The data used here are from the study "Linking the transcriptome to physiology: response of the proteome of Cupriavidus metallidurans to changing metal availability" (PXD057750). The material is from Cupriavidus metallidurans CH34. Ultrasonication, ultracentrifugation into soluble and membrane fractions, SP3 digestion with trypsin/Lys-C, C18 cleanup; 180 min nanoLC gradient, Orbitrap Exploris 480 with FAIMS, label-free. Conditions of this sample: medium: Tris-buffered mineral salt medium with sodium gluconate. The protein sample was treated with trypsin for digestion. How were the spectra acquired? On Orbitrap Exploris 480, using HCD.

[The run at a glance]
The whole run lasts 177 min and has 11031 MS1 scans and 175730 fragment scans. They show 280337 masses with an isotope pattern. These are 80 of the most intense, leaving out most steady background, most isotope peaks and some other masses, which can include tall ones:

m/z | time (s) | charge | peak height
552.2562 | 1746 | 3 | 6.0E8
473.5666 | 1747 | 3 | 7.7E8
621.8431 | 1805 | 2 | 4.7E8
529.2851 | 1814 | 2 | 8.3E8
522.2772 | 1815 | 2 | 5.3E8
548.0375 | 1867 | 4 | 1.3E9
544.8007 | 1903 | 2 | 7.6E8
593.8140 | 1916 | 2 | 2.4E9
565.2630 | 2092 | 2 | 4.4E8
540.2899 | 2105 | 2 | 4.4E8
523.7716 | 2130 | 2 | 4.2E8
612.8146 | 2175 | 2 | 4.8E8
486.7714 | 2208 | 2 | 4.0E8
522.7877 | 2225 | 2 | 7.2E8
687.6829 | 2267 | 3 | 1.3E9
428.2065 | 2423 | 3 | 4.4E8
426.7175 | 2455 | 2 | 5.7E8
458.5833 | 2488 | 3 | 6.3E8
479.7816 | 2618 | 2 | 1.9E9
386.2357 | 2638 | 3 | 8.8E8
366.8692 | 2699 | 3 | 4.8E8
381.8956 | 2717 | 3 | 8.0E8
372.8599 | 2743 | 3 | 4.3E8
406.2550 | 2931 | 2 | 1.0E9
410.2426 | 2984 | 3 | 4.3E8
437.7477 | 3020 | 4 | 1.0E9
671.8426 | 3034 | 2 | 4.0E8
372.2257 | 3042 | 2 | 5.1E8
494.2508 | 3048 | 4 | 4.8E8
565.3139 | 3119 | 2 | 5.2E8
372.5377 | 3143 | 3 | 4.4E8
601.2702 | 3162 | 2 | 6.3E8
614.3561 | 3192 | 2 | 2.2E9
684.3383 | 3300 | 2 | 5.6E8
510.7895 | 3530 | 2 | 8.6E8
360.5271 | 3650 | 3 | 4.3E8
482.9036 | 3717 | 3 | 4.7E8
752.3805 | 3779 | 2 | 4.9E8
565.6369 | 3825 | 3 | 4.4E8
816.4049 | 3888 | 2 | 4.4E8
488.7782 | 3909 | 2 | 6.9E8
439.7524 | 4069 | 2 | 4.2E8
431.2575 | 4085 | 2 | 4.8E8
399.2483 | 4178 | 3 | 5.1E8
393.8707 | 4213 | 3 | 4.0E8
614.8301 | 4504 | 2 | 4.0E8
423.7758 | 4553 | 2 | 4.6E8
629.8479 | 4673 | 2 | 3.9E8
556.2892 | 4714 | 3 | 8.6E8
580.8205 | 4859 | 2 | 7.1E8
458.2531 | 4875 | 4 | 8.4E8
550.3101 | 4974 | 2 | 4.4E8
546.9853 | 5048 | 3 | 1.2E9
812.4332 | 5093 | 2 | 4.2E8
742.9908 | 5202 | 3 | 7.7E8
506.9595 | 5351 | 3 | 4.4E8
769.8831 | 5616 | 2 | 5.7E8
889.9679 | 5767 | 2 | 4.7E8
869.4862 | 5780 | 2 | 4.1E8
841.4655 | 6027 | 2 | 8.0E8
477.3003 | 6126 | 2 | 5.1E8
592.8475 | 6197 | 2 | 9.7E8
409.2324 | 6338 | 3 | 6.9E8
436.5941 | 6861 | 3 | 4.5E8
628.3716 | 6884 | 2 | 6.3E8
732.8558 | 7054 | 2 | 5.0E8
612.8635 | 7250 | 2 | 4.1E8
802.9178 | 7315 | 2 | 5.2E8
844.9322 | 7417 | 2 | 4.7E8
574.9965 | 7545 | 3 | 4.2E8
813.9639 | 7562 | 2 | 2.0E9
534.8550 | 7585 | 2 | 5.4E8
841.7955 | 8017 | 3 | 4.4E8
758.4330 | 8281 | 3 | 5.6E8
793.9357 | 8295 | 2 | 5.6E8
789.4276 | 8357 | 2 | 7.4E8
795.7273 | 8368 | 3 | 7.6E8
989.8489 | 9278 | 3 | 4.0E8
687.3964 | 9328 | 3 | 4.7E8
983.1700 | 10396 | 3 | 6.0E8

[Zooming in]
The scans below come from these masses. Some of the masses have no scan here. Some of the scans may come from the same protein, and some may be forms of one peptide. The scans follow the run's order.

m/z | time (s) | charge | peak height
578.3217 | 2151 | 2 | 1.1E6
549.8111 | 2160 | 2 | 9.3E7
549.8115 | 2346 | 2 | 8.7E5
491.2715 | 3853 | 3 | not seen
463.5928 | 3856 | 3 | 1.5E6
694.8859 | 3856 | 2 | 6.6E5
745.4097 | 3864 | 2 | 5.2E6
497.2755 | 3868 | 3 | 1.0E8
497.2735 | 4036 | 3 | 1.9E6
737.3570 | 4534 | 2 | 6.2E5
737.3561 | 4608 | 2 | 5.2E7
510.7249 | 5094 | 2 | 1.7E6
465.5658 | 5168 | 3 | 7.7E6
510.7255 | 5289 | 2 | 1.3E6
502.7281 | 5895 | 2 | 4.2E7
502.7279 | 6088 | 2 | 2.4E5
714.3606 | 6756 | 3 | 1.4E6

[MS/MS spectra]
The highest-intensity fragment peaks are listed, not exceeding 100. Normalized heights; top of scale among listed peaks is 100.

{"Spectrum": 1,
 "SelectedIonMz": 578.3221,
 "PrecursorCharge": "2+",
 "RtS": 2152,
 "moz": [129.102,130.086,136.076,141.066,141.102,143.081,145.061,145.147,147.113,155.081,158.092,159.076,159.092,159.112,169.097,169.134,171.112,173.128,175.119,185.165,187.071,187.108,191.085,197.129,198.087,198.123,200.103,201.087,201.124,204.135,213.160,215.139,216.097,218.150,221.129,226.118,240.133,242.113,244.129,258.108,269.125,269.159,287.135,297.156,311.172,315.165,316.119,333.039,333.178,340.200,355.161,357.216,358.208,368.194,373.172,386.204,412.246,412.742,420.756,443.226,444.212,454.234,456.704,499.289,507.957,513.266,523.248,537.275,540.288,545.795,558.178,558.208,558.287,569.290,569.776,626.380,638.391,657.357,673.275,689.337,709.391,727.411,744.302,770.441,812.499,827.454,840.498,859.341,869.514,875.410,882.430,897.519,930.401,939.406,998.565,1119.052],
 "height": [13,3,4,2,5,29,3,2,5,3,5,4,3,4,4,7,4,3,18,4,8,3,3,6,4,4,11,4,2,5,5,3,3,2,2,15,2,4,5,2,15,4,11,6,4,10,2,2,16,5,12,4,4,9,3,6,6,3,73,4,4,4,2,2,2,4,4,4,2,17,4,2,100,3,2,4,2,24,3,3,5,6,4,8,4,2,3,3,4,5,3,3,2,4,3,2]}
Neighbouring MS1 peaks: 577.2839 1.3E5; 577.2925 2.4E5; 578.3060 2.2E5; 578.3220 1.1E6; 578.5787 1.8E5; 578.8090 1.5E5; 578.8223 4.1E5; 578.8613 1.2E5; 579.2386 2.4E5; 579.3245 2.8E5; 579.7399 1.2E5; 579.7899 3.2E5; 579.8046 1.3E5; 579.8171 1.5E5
Interpretation: AAGSVIVPQE(cam)K
Probability correct: 0.65
Next best: AAGSVIVPQEK(cam) (0.05); another sequence or form (0.30)
These differ only in where the modification sits.
Fragment annotation (first sequence): 558.287 -> y4, 143.081 -> b2, 657.357 -> y5, 333.178 -> y2, 269.125 -> b4-H2O, 226.118 -> int GSV-H2O, 129.102 -> y1-H2O, 287.135 -> b4, 200.103 -> b3, 315.165 -> y2-H2O, 368.194 -> b5-H2O, 770.441 -> y6, 386.204 -> b5, 147.113 -> y1, 244.129 -> int GSV, 357.216 -> int GSVI, 443.226 -> y3-H2O, 198.087 -> int AGS-H2O, 358.208 -> a5, 869.514 -> y7, 444.212 -> y3-NH3, 130.086 -> y1-NH3, 216.097 -> int AGS, 499.289 -> b6

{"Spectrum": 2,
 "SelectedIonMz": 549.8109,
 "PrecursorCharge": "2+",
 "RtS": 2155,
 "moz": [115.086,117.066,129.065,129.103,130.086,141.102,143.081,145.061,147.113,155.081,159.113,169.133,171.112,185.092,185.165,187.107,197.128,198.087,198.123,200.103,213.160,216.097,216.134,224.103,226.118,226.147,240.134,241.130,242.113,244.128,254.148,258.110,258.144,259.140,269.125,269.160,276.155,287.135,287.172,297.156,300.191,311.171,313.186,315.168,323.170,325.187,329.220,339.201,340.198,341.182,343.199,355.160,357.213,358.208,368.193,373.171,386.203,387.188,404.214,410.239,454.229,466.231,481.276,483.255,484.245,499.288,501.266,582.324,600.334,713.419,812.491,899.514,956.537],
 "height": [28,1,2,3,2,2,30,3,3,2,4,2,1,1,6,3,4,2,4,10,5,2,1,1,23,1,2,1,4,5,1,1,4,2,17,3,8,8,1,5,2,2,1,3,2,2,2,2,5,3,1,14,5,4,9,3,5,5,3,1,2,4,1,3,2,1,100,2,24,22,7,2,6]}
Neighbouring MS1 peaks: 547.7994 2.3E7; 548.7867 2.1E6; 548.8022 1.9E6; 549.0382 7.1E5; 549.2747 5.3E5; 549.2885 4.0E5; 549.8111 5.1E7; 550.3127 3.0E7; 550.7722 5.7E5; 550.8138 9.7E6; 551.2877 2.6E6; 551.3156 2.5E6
Interpretation: AAGSVIVPQEK
Probability correct: 0.99
Next best: nothing close
Fragment annotation: 501.266 -> y4, 143.081 -> b2, 115.086 -> a2, 600.334 -> y5, 226.118 -> int PQ, 713.419 -> y6, 269.125 -> b4-H2O, 355.160 -> int PQE, 200.103 -> b3, 368.193 -> b5-H2O, 287.135 -> b4, 276.155 -> y2, 812.491 -> y7, 956.537 -> y9, 185.165 -> int VI-CO, 387.188 -> y3-NH3, 386.203 -> b5, 213.160 -> int VI, 357.213 -> y6^2, 244.128 -> int GSV, 258.144 -> y2-H2O, 197.128 -> int VP, 358.208 -> a5, 198.123 -> int PQ-CO, 159.113 -> int SV-CO, 483.255 -> y4-H2O, 404.214 -> y3, 129.103 -> y1-H2O, 145.061 -> int GS, 147.113 -> y1, 315.168 -> int AGSV, 187.107 -> int SV, 259.140 -> a4, 899.514 -> y8, 198.087 -> int AGS-H2O, 216.097 -> int AGS, 582.324 -> y5-H2O, 325.187 -> int VPQ, 130.086 -> y1-NH3, 300.191 -> int SVI, 454.229 -> int VPQE, 169.133 -> int VP-CO, 129.065 -> int AG, 499.288 -> b6, 481.276 -> b6-H2O, 258.110 -> int QE, 117.066 -> int GS-CO

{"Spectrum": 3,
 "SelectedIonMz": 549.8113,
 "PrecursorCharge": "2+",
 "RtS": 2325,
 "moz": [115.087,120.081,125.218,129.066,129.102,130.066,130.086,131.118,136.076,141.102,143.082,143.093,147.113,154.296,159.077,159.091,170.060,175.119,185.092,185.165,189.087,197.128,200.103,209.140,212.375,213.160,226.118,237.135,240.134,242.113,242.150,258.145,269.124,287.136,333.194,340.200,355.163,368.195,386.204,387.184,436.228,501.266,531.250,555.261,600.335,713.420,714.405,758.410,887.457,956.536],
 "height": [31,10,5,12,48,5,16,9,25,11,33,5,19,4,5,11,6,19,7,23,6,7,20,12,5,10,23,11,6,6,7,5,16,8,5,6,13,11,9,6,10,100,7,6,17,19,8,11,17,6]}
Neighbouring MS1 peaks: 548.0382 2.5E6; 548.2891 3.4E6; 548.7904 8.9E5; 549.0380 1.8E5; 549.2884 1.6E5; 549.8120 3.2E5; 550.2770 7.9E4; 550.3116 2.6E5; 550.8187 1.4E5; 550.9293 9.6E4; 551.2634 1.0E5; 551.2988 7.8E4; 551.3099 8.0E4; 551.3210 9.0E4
Same precursor as scan 2, but 3 min later. Recurring here: scan 2's b3, b4, b5, y1, y4, y5, y6 and y9.
Interpretation: AAGSVIVPQEK
Probability correct: 0.99
Next best: nothing close
Fragment annotation: 501.266 -> y4, 129.102 -> y1-H2O, 143.082 -> b2, 115.087 -> a2, 185.165 -> int VI-CO, 226.118 -> int PQ, 200.103 -> b3, 713.420 -> y6, 147.113 -> y1, 600.335 -> y5, 269.124 -> b4-H2O, 130.086 -> y1-NH3, 355.163 -> int PQE, 129.066 -> int AG, 368.195 -> b5-H2O, 213.160 -> int VI, 386.204 -> b5, 287.136 -> b4, 197.128 -> int VP, 387.184 -> y3-NH3, 956.536 -> y9, 258.145 -> y2-H2O

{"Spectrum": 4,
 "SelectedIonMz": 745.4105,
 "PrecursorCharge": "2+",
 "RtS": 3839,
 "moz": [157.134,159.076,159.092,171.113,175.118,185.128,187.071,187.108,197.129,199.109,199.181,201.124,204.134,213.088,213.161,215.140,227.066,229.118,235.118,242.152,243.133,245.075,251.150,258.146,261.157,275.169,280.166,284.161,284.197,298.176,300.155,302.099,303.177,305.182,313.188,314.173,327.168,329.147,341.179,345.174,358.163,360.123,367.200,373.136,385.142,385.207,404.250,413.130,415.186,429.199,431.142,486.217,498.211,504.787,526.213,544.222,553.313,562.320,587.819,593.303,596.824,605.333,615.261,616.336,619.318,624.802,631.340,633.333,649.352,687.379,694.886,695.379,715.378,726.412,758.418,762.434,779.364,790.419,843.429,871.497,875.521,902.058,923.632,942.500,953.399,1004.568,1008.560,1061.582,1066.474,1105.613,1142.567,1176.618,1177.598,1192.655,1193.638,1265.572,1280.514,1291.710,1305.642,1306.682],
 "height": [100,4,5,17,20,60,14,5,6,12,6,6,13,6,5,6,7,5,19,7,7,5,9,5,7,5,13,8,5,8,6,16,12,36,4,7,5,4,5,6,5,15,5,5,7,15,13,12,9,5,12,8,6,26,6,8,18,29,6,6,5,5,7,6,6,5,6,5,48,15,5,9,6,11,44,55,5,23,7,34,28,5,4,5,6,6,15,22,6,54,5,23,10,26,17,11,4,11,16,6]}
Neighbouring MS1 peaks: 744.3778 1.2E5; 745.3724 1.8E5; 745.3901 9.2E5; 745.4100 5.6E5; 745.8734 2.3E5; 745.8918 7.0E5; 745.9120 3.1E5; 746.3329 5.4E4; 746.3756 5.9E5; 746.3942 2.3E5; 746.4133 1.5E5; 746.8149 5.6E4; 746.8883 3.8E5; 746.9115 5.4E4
Interpretation: TPVSPHLAAALEGAR
Probability correct: 0.99
Next best: nothing close
Fragment annotation: 1105.613 -> y11, 649.352 -> b14-H2O^2, 758.418 -> y8, 871.497 -> y9, 504.787 -> y10^2, 1192.655 -> y12, 175.118 -> y1, 553.313 -> y11^2, 171.113 -> a2, 687.379 -> y7, 1008.560 -> y10, 385.207 -> b4, 280.166 -> b3-H2O, 303.177 -> y3, 199.109 -> b2, 1291.710 -> y13, 415.186 -> y4-NH3, 298.176 -> b3, 284.161 -> int PVS, 314.173 -> int ALE, 300.155 -> int LEG, 616.336 -> y6, 587.819 -> y12-H2O^2, 619.318 -> b6, 367.200 -> b4-H2O, 694.886 -> y14^2, 596.824 -> y12^2

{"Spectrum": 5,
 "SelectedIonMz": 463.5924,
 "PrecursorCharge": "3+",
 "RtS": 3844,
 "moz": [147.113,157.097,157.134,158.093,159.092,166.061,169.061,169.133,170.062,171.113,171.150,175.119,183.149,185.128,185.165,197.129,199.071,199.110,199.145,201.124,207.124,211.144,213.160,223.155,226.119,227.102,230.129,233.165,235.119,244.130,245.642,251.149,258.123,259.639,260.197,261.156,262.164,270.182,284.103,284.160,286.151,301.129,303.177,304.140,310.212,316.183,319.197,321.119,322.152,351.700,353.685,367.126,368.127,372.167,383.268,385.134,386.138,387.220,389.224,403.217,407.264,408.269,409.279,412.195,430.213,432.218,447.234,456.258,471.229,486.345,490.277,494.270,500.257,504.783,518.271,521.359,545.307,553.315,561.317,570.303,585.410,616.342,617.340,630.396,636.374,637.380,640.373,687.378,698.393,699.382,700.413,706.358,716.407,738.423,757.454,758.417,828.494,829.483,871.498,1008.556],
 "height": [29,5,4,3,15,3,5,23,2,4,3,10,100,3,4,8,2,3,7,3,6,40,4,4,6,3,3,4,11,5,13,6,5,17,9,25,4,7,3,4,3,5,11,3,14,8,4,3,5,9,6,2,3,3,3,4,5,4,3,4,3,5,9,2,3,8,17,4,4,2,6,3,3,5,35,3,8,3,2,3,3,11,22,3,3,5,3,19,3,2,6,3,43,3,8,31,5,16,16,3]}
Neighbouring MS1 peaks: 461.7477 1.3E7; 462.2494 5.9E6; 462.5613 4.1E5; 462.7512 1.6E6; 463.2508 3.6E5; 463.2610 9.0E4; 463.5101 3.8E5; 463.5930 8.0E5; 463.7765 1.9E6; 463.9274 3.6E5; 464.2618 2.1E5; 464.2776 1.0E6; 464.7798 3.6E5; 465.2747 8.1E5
Relative to scan 4, this peptide measures about 101.05 Da lighter. Recurring here: scan 4's y3, y6, y7, y8, y9, y10, y10^2 and y11^2. Moved by the same mass: that scan's b3 to 197.129 (b2 here), b4 to 284.160 (b3 here), b6 to 518.271 (b5 here).
Interpretation: PVSPHLAAALEGAR
Probability correct: 0.99
Next best: nothing close
Fragment annotation: 518.271 -> b5, 758.417 -> y8, 169.133 -> a2, 687.378 -> y7, 259.639 -> b5^2, 871.498 -> y9, 616.342 -> y6, 303.177 -> y3, 175.119 -> y1, 351.700 -> b7^2, 545.307 -> y5, 197.129 -> b2, 316.183 -> b6^2, 432.218 -> y4, 490.277 -> a5, 322.152 -> int SPH, 504.783 -> y10^2, 387.220 -> b8^2, 284.160 -> b3, 304.140 -> int SPH-H2O, 1008.556 -> y10, 286.151 -> y3-NH3, 553.315 -> y11^2, 158.093 -> y1-NH3, 500.257 -> b5-H2O, 561.317 -> int PHLAAA

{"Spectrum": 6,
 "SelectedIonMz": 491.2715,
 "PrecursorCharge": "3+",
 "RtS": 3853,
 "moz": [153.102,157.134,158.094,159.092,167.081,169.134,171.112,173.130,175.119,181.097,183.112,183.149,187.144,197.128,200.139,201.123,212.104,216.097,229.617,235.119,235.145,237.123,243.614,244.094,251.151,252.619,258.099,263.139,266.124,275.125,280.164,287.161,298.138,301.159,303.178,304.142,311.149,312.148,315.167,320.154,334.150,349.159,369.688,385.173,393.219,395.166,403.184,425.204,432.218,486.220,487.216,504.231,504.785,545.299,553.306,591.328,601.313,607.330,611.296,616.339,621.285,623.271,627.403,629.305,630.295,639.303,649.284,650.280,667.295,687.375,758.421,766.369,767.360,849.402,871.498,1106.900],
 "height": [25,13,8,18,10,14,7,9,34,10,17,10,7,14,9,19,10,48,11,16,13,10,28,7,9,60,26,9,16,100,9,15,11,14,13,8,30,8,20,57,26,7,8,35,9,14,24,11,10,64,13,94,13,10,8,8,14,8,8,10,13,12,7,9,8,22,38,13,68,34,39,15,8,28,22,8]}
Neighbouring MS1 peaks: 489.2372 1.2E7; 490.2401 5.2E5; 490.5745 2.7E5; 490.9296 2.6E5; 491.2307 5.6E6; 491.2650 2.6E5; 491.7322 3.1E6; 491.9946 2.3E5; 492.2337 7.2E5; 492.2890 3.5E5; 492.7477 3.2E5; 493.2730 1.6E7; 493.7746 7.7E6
Against scan 4, the neutral mass is about 18.01 Da lighter. Recurring here: that scan's y1, y3, y6, y7, y8, y9, y10^2 and y11^2. Moved by the same mass: that scan's b2 to 181.097, b3 to 280.164, b6 to 601.313.
Interpretation: T(-h2o)PVSPHLAAALEGAR
Probability correct: 0.80
Next best: TPVS(-h2o)PHLAAALEGAR (0.05); another sequence or form (0.15)
These differ only in where the modification sits.
Fragment annotation (first sequence): 758.421 -> y8, 687.375 -> y7, 175.119 -> y1, 153.102 -> a2, 871.498 -> y9, 601.313 -> b6, 301.159 -> b6^2, 303.178 -> y3, 504.785 -> y10^2, 616.339 -> y6, 181.097 -> b2, 545.299 -> y5, 432.218 -> y4, 393.219 -> b8^2, 280.164 -> b3, 553.306 -> y11^2, 158.094 -> y1-NH3

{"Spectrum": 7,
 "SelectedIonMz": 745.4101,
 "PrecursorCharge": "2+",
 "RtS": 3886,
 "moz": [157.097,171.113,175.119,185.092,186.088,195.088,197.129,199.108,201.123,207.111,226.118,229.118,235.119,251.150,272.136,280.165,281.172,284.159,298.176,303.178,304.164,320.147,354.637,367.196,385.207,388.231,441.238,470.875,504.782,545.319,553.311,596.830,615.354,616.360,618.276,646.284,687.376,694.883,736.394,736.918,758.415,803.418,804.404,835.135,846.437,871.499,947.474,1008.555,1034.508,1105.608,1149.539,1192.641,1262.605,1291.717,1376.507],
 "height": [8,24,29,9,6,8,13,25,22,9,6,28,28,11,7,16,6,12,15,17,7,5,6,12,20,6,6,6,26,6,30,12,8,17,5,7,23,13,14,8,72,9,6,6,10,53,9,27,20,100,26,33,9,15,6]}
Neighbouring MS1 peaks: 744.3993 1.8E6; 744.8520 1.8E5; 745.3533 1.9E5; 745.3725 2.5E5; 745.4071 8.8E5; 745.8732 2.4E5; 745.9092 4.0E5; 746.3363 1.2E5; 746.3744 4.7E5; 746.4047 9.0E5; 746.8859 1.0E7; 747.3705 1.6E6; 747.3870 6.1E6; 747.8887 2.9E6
The same precursor as scan 4. Recurring here: that scan's y10, y10^2, y11, y11^2, y12, y12^2, y13 and y14^2.
Interpretation: TPVSPHLAAALEGAR
Probability correct: 0.99
Next best: nothing close
Fragment annotation: 1105.608 -> y11, 758.415 -> y8, 871.499 -> y9, 1192.641 -> y12, 553.311 -> y11^2, 175.119 -> y1, 235.119 -> int PH, 1008.555 -> y10, 504.782 -> y10^2, 199.108 -> b2, 171.113 -> a2, 687.376 -> y7, 385.207 -> b4, 303.178 -> y3, 280.165 -> b3-H2O, 1291.717 -> y13, 298.176 -> b3, 736.394 -> prec-H2O^2, 694.883 -> y14^2, 197.129 -> int PV, 596.830 -> y12^2, 367.196 -> b4-H2O, 284.159 -> int PVS, 251.150 -> int HL, 185.092 -> int SP, 157.097 -> int SP-CO

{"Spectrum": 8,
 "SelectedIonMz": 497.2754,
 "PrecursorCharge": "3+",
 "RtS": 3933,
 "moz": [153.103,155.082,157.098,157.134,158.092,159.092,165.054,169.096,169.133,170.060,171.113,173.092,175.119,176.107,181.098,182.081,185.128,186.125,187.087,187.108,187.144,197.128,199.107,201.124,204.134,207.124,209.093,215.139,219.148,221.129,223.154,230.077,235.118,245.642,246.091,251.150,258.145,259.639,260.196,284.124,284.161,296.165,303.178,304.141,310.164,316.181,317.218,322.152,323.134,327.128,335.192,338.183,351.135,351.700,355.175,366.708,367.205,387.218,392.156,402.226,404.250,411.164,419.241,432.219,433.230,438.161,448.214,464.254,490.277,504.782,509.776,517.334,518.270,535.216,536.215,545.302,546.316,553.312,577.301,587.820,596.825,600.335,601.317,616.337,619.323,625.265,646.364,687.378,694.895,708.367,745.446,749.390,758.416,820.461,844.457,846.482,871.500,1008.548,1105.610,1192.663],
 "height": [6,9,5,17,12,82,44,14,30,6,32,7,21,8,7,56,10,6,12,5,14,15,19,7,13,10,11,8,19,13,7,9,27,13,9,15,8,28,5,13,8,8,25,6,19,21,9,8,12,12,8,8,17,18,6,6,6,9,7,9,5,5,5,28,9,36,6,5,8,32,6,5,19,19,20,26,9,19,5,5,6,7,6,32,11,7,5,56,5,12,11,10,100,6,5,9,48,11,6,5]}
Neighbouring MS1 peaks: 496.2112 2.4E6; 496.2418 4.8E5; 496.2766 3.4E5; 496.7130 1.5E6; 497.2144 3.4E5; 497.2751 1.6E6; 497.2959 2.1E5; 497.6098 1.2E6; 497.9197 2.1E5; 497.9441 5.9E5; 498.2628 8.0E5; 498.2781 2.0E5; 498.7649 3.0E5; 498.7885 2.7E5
The same neutral mass as scan 7, at another charge. Recurring here: scan 7's y8, y9, y10, y10^2, y11, y11^2, y12^2 and y14^2.
Interpretation: TPVSPHLAAALEGAR
Probability correct: 0.99
Next best: nothing close
Fragment annotation: 758.416 -> y8, 687.378 -> y7, 871.500 -> y9, 504.782 -> y10^2, 616.337 -> y6, 171.113 -> a2, 432.219 -> y4, 545.302 -> y5, 303.178 -> y3, 175.119 -> y1, 199.107 -> b2, 310.164 -> b6^2, 553.312 -> y11^2, 518.270 -> int PVSPH, 158.092 -> y1-NH3, 619.323 -> b6, 1008.548 -> y10, 402.226 -> b8^2, 322.152 -> int SPH, 490.277 -> int PHLAA, 284.161 -> int PVS, 335.192 -> y7-H2O^2, 181.098 -> b2-H2O, 601.317 -> b6-H2O, 304.141 -> int SPH-H2O, 596.825 -> y12^2, 366.708 -> b7^2, 1105.610 -> y11, 464.254 -> b5-H2O, 587.820 -> y12-H2O^2, 419.241 -> int PHLA, 694.895 -> y14^2, 646.364 -> y13^2

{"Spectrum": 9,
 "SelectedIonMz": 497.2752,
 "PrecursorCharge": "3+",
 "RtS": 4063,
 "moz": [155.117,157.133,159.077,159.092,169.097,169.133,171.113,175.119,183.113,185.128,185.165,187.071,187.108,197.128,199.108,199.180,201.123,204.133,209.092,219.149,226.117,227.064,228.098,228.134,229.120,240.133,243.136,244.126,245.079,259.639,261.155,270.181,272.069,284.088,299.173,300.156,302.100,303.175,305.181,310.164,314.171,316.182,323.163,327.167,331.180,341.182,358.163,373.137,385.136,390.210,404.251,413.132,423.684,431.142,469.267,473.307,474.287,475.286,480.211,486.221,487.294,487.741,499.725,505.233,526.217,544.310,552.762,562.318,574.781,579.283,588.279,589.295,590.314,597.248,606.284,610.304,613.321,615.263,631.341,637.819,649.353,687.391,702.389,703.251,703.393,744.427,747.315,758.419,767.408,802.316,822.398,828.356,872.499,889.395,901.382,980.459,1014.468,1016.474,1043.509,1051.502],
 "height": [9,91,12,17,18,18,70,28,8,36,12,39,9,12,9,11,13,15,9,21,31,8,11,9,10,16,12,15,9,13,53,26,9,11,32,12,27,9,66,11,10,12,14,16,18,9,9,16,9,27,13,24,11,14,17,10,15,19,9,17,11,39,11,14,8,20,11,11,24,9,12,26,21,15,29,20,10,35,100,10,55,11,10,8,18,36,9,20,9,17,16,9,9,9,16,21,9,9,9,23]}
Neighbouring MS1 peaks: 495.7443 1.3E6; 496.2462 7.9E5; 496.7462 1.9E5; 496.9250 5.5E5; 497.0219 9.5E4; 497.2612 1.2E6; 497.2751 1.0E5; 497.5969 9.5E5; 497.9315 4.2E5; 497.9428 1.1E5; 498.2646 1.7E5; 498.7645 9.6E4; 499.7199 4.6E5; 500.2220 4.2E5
Same precursor as scan 8, but 2 min later. Recurring here: that scan's b2, b6^2, y1, y3 and y8.
Interpretation: TPVSPHLAAALEGAR
Probability correct: 0.90
Next best: nothing close
Fragment annotation: 171.113 -> a2, 649.353 -> b14-H2O^2, 175.119 -> y1, 270.181 -> a3, 544.310 -> y11-H2O^2, 758.419 -> y8, 300.156 -> y6-NH3^2, 310.164 -> b6^2, 303.175 -> y3, 199.108 -> b2
Looks chimeric with: ALEDGEIISGTVTGK, charge 3, m/z 497.26; its peaks: 185.128 -> b2, 204.133 -> y2, 305.181 -> y3, 314.171 -> b3, 404.251 -> y4, 486.221 -> b5, 562.318 -> y6, 615.263 -> b6

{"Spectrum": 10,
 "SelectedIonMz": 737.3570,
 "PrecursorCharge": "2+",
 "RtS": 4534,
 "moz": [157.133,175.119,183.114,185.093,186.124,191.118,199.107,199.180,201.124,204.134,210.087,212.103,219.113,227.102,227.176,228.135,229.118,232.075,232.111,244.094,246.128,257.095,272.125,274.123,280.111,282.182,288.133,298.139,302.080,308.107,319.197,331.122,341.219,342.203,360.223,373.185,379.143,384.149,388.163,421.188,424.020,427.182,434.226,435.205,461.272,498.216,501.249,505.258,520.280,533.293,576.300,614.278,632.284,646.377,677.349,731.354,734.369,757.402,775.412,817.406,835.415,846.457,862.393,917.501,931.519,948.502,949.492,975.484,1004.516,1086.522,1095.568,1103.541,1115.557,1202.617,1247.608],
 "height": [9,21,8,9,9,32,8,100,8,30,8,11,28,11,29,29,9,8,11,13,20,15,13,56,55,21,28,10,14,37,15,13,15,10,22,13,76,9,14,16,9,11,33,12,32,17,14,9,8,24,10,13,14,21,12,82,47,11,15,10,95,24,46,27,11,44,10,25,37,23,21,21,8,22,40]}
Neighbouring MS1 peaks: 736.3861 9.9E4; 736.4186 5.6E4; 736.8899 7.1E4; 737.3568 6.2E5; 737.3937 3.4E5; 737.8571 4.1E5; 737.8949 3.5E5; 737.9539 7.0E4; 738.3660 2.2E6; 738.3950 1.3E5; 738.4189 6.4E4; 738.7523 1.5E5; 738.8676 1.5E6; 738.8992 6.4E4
Interpretation: FAC(cam)FITGTDTGVGK
Probability correct: 0.99
Next best: nothing close
Fragment annotation: 835.415 -> y9, 379.143 -> b3, 734.369 -> y8, 948.502 -> y10, 461.272 -> y5, 191.118 -> a2, 204.134 -> y2, 219.113 -> b2, 360.223 -> y4, 1095.568 -> y11, 421.188 -> int C(cam)FI, 677.349 -> y7, 576.300 -> y6, 817.406 -> y9-H2O, 186.124 -> y2-H2O
Looks chimeric with: LIDQSAAEIVDTAK, charge 2, m/z 737.39; its peaks: 227.176 -> b2, 319.197 -> y3, 342.203 -> b3, 434.226 -> y4, 533.293 -> y5, 646.377 -> y6, 846.457 -> y8, 1247.608 -> y12

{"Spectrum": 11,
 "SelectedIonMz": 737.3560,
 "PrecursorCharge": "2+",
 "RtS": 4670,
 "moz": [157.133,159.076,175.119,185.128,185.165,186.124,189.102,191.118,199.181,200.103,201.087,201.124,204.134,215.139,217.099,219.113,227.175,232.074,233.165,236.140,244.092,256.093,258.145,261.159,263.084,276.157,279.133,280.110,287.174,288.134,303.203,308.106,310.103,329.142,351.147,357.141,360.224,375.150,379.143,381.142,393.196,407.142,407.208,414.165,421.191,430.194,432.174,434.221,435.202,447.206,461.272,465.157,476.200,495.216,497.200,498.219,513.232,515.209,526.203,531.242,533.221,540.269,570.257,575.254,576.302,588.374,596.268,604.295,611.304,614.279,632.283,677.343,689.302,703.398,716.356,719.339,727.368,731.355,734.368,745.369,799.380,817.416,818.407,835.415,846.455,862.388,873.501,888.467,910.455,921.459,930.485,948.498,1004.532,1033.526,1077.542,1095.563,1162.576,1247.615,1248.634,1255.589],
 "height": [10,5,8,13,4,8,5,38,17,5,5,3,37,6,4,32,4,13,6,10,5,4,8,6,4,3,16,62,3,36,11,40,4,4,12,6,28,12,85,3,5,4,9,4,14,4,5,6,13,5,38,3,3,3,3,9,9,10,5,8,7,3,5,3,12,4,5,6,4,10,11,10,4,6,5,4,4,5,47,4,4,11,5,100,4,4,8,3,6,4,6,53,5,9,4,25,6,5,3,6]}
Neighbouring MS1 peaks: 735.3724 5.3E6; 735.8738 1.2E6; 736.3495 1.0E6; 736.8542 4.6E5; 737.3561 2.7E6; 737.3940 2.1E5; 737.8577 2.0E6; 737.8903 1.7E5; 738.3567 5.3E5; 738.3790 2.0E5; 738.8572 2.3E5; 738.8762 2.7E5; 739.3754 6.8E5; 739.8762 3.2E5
Same precursor as scan 10, but 2 min later. Recurring here: scan 10's y4, y5, y6, y7, y8, y9, y10 and y11.
Interpretation: FAC(cam)FITGTDTGVGK
Probability correct: 0.99
Next best: nothing close
Fragment annotation: 835.415 -> y9, 379.143 -> b3, 280.110 -> int C(cam)F-CO, 948.498 -> y10, 734.368 -> y8, 308.106 -> int C(cam)F, 191.118 -> a2, 461.272 -> y5, 204.134 -> y2, 219.113 -> b2, 360.224 -> y4, 1095.563 -> y11, 421.191 -> int C(cam)FI, 232.074 -> int AC(cam), 375.150 -> int TGTD, 351.147 -> a3, 576.302 -> y6, 303.203 -> y3, 677.343 -> y7, 186.124 -> y2-H2O, 258.145 -> int TGV, 930.485 -> y10-H2O, 233.165 -> int FI-CO, 261.159 -> int FI, 215.139 -> int IT, 1255.589 -> y12, 159.076 -> int TG, 716.356 -> y8-H2O

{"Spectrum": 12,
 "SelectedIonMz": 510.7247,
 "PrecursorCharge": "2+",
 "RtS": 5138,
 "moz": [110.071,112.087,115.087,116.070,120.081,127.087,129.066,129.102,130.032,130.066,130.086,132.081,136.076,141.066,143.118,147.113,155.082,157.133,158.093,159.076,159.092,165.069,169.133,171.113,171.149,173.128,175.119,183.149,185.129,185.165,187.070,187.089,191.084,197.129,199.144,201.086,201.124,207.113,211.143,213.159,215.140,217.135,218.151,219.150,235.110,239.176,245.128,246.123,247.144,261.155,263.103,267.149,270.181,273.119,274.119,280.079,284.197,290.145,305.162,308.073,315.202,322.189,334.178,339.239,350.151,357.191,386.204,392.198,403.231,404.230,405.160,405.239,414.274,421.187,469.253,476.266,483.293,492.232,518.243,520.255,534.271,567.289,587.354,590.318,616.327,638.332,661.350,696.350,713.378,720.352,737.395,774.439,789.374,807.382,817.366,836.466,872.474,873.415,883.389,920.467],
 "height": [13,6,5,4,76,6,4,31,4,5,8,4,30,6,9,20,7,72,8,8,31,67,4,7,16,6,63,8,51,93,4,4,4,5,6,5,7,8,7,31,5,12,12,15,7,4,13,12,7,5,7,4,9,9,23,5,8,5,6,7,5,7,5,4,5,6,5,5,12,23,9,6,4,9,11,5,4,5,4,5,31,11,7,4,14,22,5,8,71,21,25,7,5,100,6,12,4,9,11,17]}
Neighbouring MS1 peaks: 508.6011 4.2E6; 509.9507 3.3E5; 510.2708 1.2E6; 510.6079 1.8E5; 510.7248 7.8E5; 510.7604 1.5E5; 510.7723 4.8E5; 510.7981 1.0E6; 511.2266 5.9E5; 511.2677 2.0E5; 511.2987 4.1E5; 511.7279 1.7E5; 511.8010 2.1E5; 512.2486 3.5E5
Interpretation: M(ox)C(cam)PFFFR
Probability correct: 0.99
Next best: nothing close
Fragment annotation: 120.081 -> Imm-F, 713.378 -> y5, 175.119 -> y1, 616.327 -> y4, 469.253 -> y3, 405.160 -> int C(cam)PF, 873.415 -> y6, 696.350 -> y5-NH3, 158.093 -> y1-NH3, 308.073 -> b2, 322.189 -> y2, 112.087 -> Imm-R-NH3, 305.162 -> y2-NH3, 357.191 -> y5^2, 392.198 -> int PFF, 280.079 -> a2
Looks chimeric with: VLSWMIDR, charge 2, m/z 510.27; its peaks: 213.159 -> b2, 290.145 -> y2, 403.231 -> y3, 534.271 -> y4, 720.352 -> y5, 807.382 -> y6, 920.467 -> y7

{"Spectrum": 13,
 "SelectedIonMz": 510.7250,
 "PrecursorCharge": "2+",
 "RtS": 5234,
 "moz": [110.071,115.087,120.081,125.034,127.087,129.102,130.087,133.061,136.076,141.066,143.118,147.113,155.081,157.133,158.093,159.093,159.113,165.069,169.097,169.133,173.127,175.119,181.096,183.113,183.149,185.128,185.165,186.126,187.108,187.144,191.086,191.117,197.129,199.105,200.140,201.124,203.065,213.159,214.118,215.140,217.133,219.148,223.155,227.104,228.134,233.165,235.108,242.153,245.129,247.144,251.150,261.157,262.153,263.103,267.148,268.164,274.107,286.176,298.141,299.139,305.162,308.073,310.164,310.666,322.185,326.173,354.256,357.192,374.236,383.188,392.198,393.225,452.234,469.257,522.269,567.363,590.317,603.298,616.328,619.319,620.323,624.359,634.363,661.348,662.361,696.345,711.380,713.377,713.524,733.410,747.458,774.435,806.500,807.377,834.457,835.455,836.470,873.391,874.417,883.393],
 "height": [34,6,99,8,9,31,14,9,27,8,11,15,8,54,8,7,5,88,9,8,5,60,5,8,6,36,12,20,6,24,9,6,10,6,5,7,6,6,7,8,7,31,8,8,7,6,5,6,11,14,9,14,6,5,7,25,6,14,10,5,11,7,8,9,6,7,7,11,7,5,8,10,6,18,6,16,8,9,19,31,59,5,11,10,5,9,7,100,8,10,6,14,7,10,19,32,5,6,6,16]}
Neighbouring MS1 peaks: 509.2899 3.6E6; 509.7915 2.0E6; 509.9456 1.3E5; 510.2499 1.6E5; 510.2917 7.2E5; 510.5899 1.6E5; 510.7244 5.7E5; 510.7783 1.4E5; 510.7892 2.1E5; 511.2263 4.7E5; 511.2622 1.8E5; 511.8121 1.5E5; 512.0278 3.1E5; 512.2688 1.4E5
Same precursor as scan 12, but 2 min later. The peaks in common include scan 12's b2, y1, y2, y3, y4, y5 and y5^2.
Interpretation: M(ox)C(cam)PFFFR
Probability correct: 0.99
Next best: nothing close
Fragment annotation: 713.377 -> y5, 120.081 -> Imm-F, 175.119 -> y1, 616.328 -> y4, 469.257 -> y3, 357.192 -> y5^2, 305.162 -> y2-NH3, 696.345 -> y5-NH3, 392.198 -> int PFF, 158.093 -> y1-NH3, 308.073 -> b2, 322.185 -> y2, 452.234 -> y3-NH3
Looks chimeric with: ALTLPEAFR, charge 2, m/z 509.29; its peaks: 185.128 -> b2, 286.176 -> b3, 393.225 -> y3, 522.269 -> y4, 619.319 -> y5

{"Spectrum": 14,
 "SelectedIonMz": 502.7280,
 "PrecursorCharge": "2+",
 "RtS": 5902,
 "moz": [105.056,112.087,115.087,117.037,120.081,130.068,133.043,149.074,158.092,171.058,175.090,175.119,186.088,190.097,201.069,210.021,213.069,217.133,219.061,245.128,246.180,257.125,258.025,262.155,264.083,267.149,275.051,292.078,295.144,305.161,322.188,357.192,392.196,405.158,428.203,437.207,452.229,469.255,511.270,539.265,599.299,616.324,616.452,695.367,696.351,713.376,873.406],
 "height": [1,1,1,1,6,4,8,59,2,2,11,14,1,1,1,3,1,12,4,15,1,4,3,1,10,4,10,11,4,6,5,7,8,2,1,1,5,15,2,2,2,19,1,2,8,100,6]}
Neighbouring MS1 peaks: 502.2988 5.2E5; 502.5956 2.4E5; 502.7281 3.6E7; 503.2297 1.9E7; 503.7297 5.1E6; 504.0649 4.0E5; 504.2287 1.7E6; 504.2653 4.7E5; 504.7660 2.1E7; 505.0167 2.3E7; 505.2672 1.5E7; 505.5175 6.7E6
Relative to scan 12, the neutral mass is about 15.99 Da lighter. Shared peaks include scan 12's y1, y2, y3, y4, y5, y5^2 and y6. Shifted by that mass: that scan's b2 to 292.078.
Interpretation: MC(cam)PFFFR
Probability correct: 0.99
Next best: nothing close
Fragment annotation: 713.376 -> y5, 616.324 -> y4, 245.128 -> int PF, 469.255 -> y3, 175.119 -> y1, 217.133 -> int PF-CO, 292.078 -> b2, 264.083 -> a2, 133.043 -> Imm-C(cam), 696.351 -> y5-NH3, 392.196 -> int PFF, 357.192 -> y5^2, 305.161 -> y2-NH3, 873.406 -> y6, 120.081 -> Imm-F, 452.229 -> y3-NH3, 322.188 -> y2, 295.144 -> int FF, 267.149 -> int FF-CO, 158.092 -> y1-NH3, 539.265 -> int PFFF, 405.158 -> int C(cam)PF, 599.299 -> y4-NH3, 112.087 -> Imm-R-NH3, 437.207 -> y6^2

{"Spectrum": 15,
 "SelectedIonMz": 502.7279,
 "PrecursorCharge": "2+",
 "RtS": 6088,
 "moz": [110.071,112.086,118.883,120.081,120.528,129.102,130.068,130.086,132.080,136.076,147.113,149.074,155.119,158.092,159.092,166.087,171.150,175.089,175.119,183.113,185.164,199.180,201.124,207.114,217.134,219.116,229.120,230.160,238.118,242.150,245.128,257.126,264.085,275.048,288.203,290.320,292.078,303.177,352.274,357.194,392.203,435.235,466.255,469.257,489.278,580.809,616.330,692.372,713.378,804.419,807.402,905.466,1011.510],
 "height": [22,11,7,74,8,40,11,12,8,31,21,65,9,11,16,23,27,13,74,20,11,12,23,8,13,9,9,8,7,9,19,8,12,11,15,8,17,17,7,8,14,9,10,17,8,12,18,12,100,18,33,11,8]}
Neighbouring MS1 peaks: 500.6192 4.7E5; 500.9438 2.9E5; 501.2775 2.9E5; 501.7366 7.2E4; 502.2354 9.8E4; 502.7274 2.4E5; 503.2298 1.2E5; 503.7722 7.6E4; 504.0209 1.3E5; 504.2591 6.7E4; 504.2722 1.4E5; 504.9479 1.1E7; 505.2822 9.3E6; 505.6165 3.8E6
The same precursor as scan 14, but 3 min later. The peaks in common include scan 14's b2, y1, y3, y4, y5 and y5^2.
Interpretation: MC(cam)PFFFR
Probability correct: 0.90
Next best: nothing close
Fragment annotation: 713.378 -> y5, 120.081 -> Imm-F, 175.119 -> y1, 616.330 -> y4, 469.257 -> y3, 292.078 -> b2, 264.085 -> a2, 158.092 -> y1-NH3, 112.086 -> Imm-R-NH3, 357.194 -> y5^2

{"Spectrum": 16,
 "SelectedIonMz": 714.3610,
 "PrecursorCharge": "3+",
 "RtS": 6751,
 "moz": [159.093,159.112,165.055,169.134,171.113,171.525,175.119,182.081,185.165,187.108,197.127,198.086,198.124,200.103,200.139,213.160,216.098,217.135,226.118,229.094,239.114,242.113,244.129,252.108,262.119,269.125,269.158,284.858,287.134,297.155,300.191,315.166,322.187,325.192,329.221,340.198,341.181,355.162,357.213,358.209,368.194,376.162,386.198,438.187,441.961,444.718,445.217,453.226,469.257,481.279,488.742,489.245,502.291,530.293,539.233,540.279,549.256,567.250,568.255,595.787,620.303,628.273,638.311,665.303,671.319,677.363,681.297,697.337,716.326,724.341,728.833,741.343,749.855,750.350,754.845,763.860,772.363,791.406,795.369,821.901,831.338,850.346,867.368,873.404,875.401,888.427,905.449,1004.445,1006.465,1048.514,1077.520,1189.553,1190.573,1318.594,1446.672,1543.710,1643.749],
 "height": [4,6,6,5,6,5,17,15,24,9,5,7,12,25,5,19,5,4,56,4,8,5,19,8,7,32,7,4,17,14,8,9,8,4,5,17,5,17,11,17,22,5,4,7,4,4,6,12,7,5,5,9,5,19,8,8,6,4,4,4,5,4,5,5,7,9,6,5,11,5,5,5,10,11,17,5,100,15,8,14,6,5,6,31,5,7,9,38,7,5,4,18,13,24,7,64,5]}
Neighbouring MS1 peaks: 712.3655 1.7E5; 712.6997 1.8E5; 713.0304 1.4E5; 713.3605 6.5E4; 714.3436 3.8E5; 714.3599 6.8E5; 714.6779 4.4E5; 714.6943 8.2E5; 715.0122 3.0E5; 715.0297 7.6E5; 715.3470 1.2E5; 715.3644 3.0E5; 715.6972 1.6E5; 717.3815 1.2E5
Against scan 3, this peptide measures about 1042.45 Da heavier. Shared peaks include scan 3's b3, b4 and b5. Shifted by that mass: scan 3's y1 to 1189.553 (y8 here), y4 to 1543.710 (y11 here).
Interpretation: AAGSVIVPQEK(cam)MC(cam)PFFFR
Probability correct: 0.75
Next best: another sequence or form (0.25)
Fragment annotation: 772.363 -> y11^2, 1543.710 -> y11, 226.118 -> int GSV-H2O, 1004.445 -> y7, 269.125 -> b4-H2O, 873.404 -> y6, 200.103 -> b3, 1318.594 -> y9, 368.194 -> b5-H2O, 244.129 -> int GSV, 1189.553 -> y8, 355.162 -> int PQE, 358.209 -> a5, 287.134 -> b4, 175.119 -> y1, 821.901 -> y12^2, 357.213 -> int GSVI, 315.166 -> int AGSV, 322.187 -> y2, 540.279 -> int PQEK(cam), 300.191 -> int SVI, 469.257 -> y3, 1446.672 -> y10, 671.319 -> int PQEK(cam)M, 198.086 -> int AGS-H2O, 216.098 -> int AGS, 763.860 -> y11-NH3^2, 481.279 -> b6-H2O, 386.198 -> b5

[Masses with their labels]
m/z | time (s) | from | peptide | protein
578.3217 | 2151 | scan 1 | AAGSVIVPQE(cam)K (uncertain) | bioD, if the peptide is right
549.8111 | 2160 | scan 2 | AAGSVIVPQEK | bioD
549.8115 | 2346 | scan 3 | AAGSVIVPQEK | bioD
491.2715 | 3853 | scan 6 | T(-h2o)PVSPHLAAALEGAR (site uncertain) | bioD
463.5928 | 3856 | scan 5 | PVSPHLAAALEGAR | bioD
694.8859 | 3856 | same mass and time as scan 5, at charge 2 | PVSPHLAAALEGAR | bioD
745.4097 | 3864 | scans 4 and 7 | TPVSPHLAAALEGAR | bioD
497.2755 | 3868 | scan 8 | TPVSPHLAAALEGAR | bioD
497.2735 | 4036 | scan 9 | TPVSPHLAAALEGAR | bioD
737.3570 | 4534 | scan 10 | FAC(cam)FITGTDTGVGK | bioD
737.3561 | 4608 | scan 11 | FAC(cam)FITGTDTGVGK | bioD
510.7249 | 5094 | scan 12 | M(ox)C(cam)PFFFR | bioD
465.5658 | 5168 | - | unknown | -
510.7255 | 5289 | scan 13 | M(ox)C(cam)PFFFR | bioD
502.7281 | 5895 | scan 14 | MC(cam)PFFFR | bioD
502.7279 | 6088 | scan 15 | MC(cam)PFFFR | bioD
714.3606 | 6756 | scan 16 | AAGSVIVPQEK(cam)MC(cam)PFFFR (uncertain) | bioD, if the peptide is right

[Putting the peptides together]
- Scans 2, 3, 4, 5, 6, 7, 8, 9, 10, 11, 12, 13, 14 and 15: 5 peptides of ATP-dependent dethiobiotin synthetase BioD (bioD, Q1LS74). These scans cover residues 11-24 and 69-101 of its 254 residues. Scans 1 and 16 may belong here too.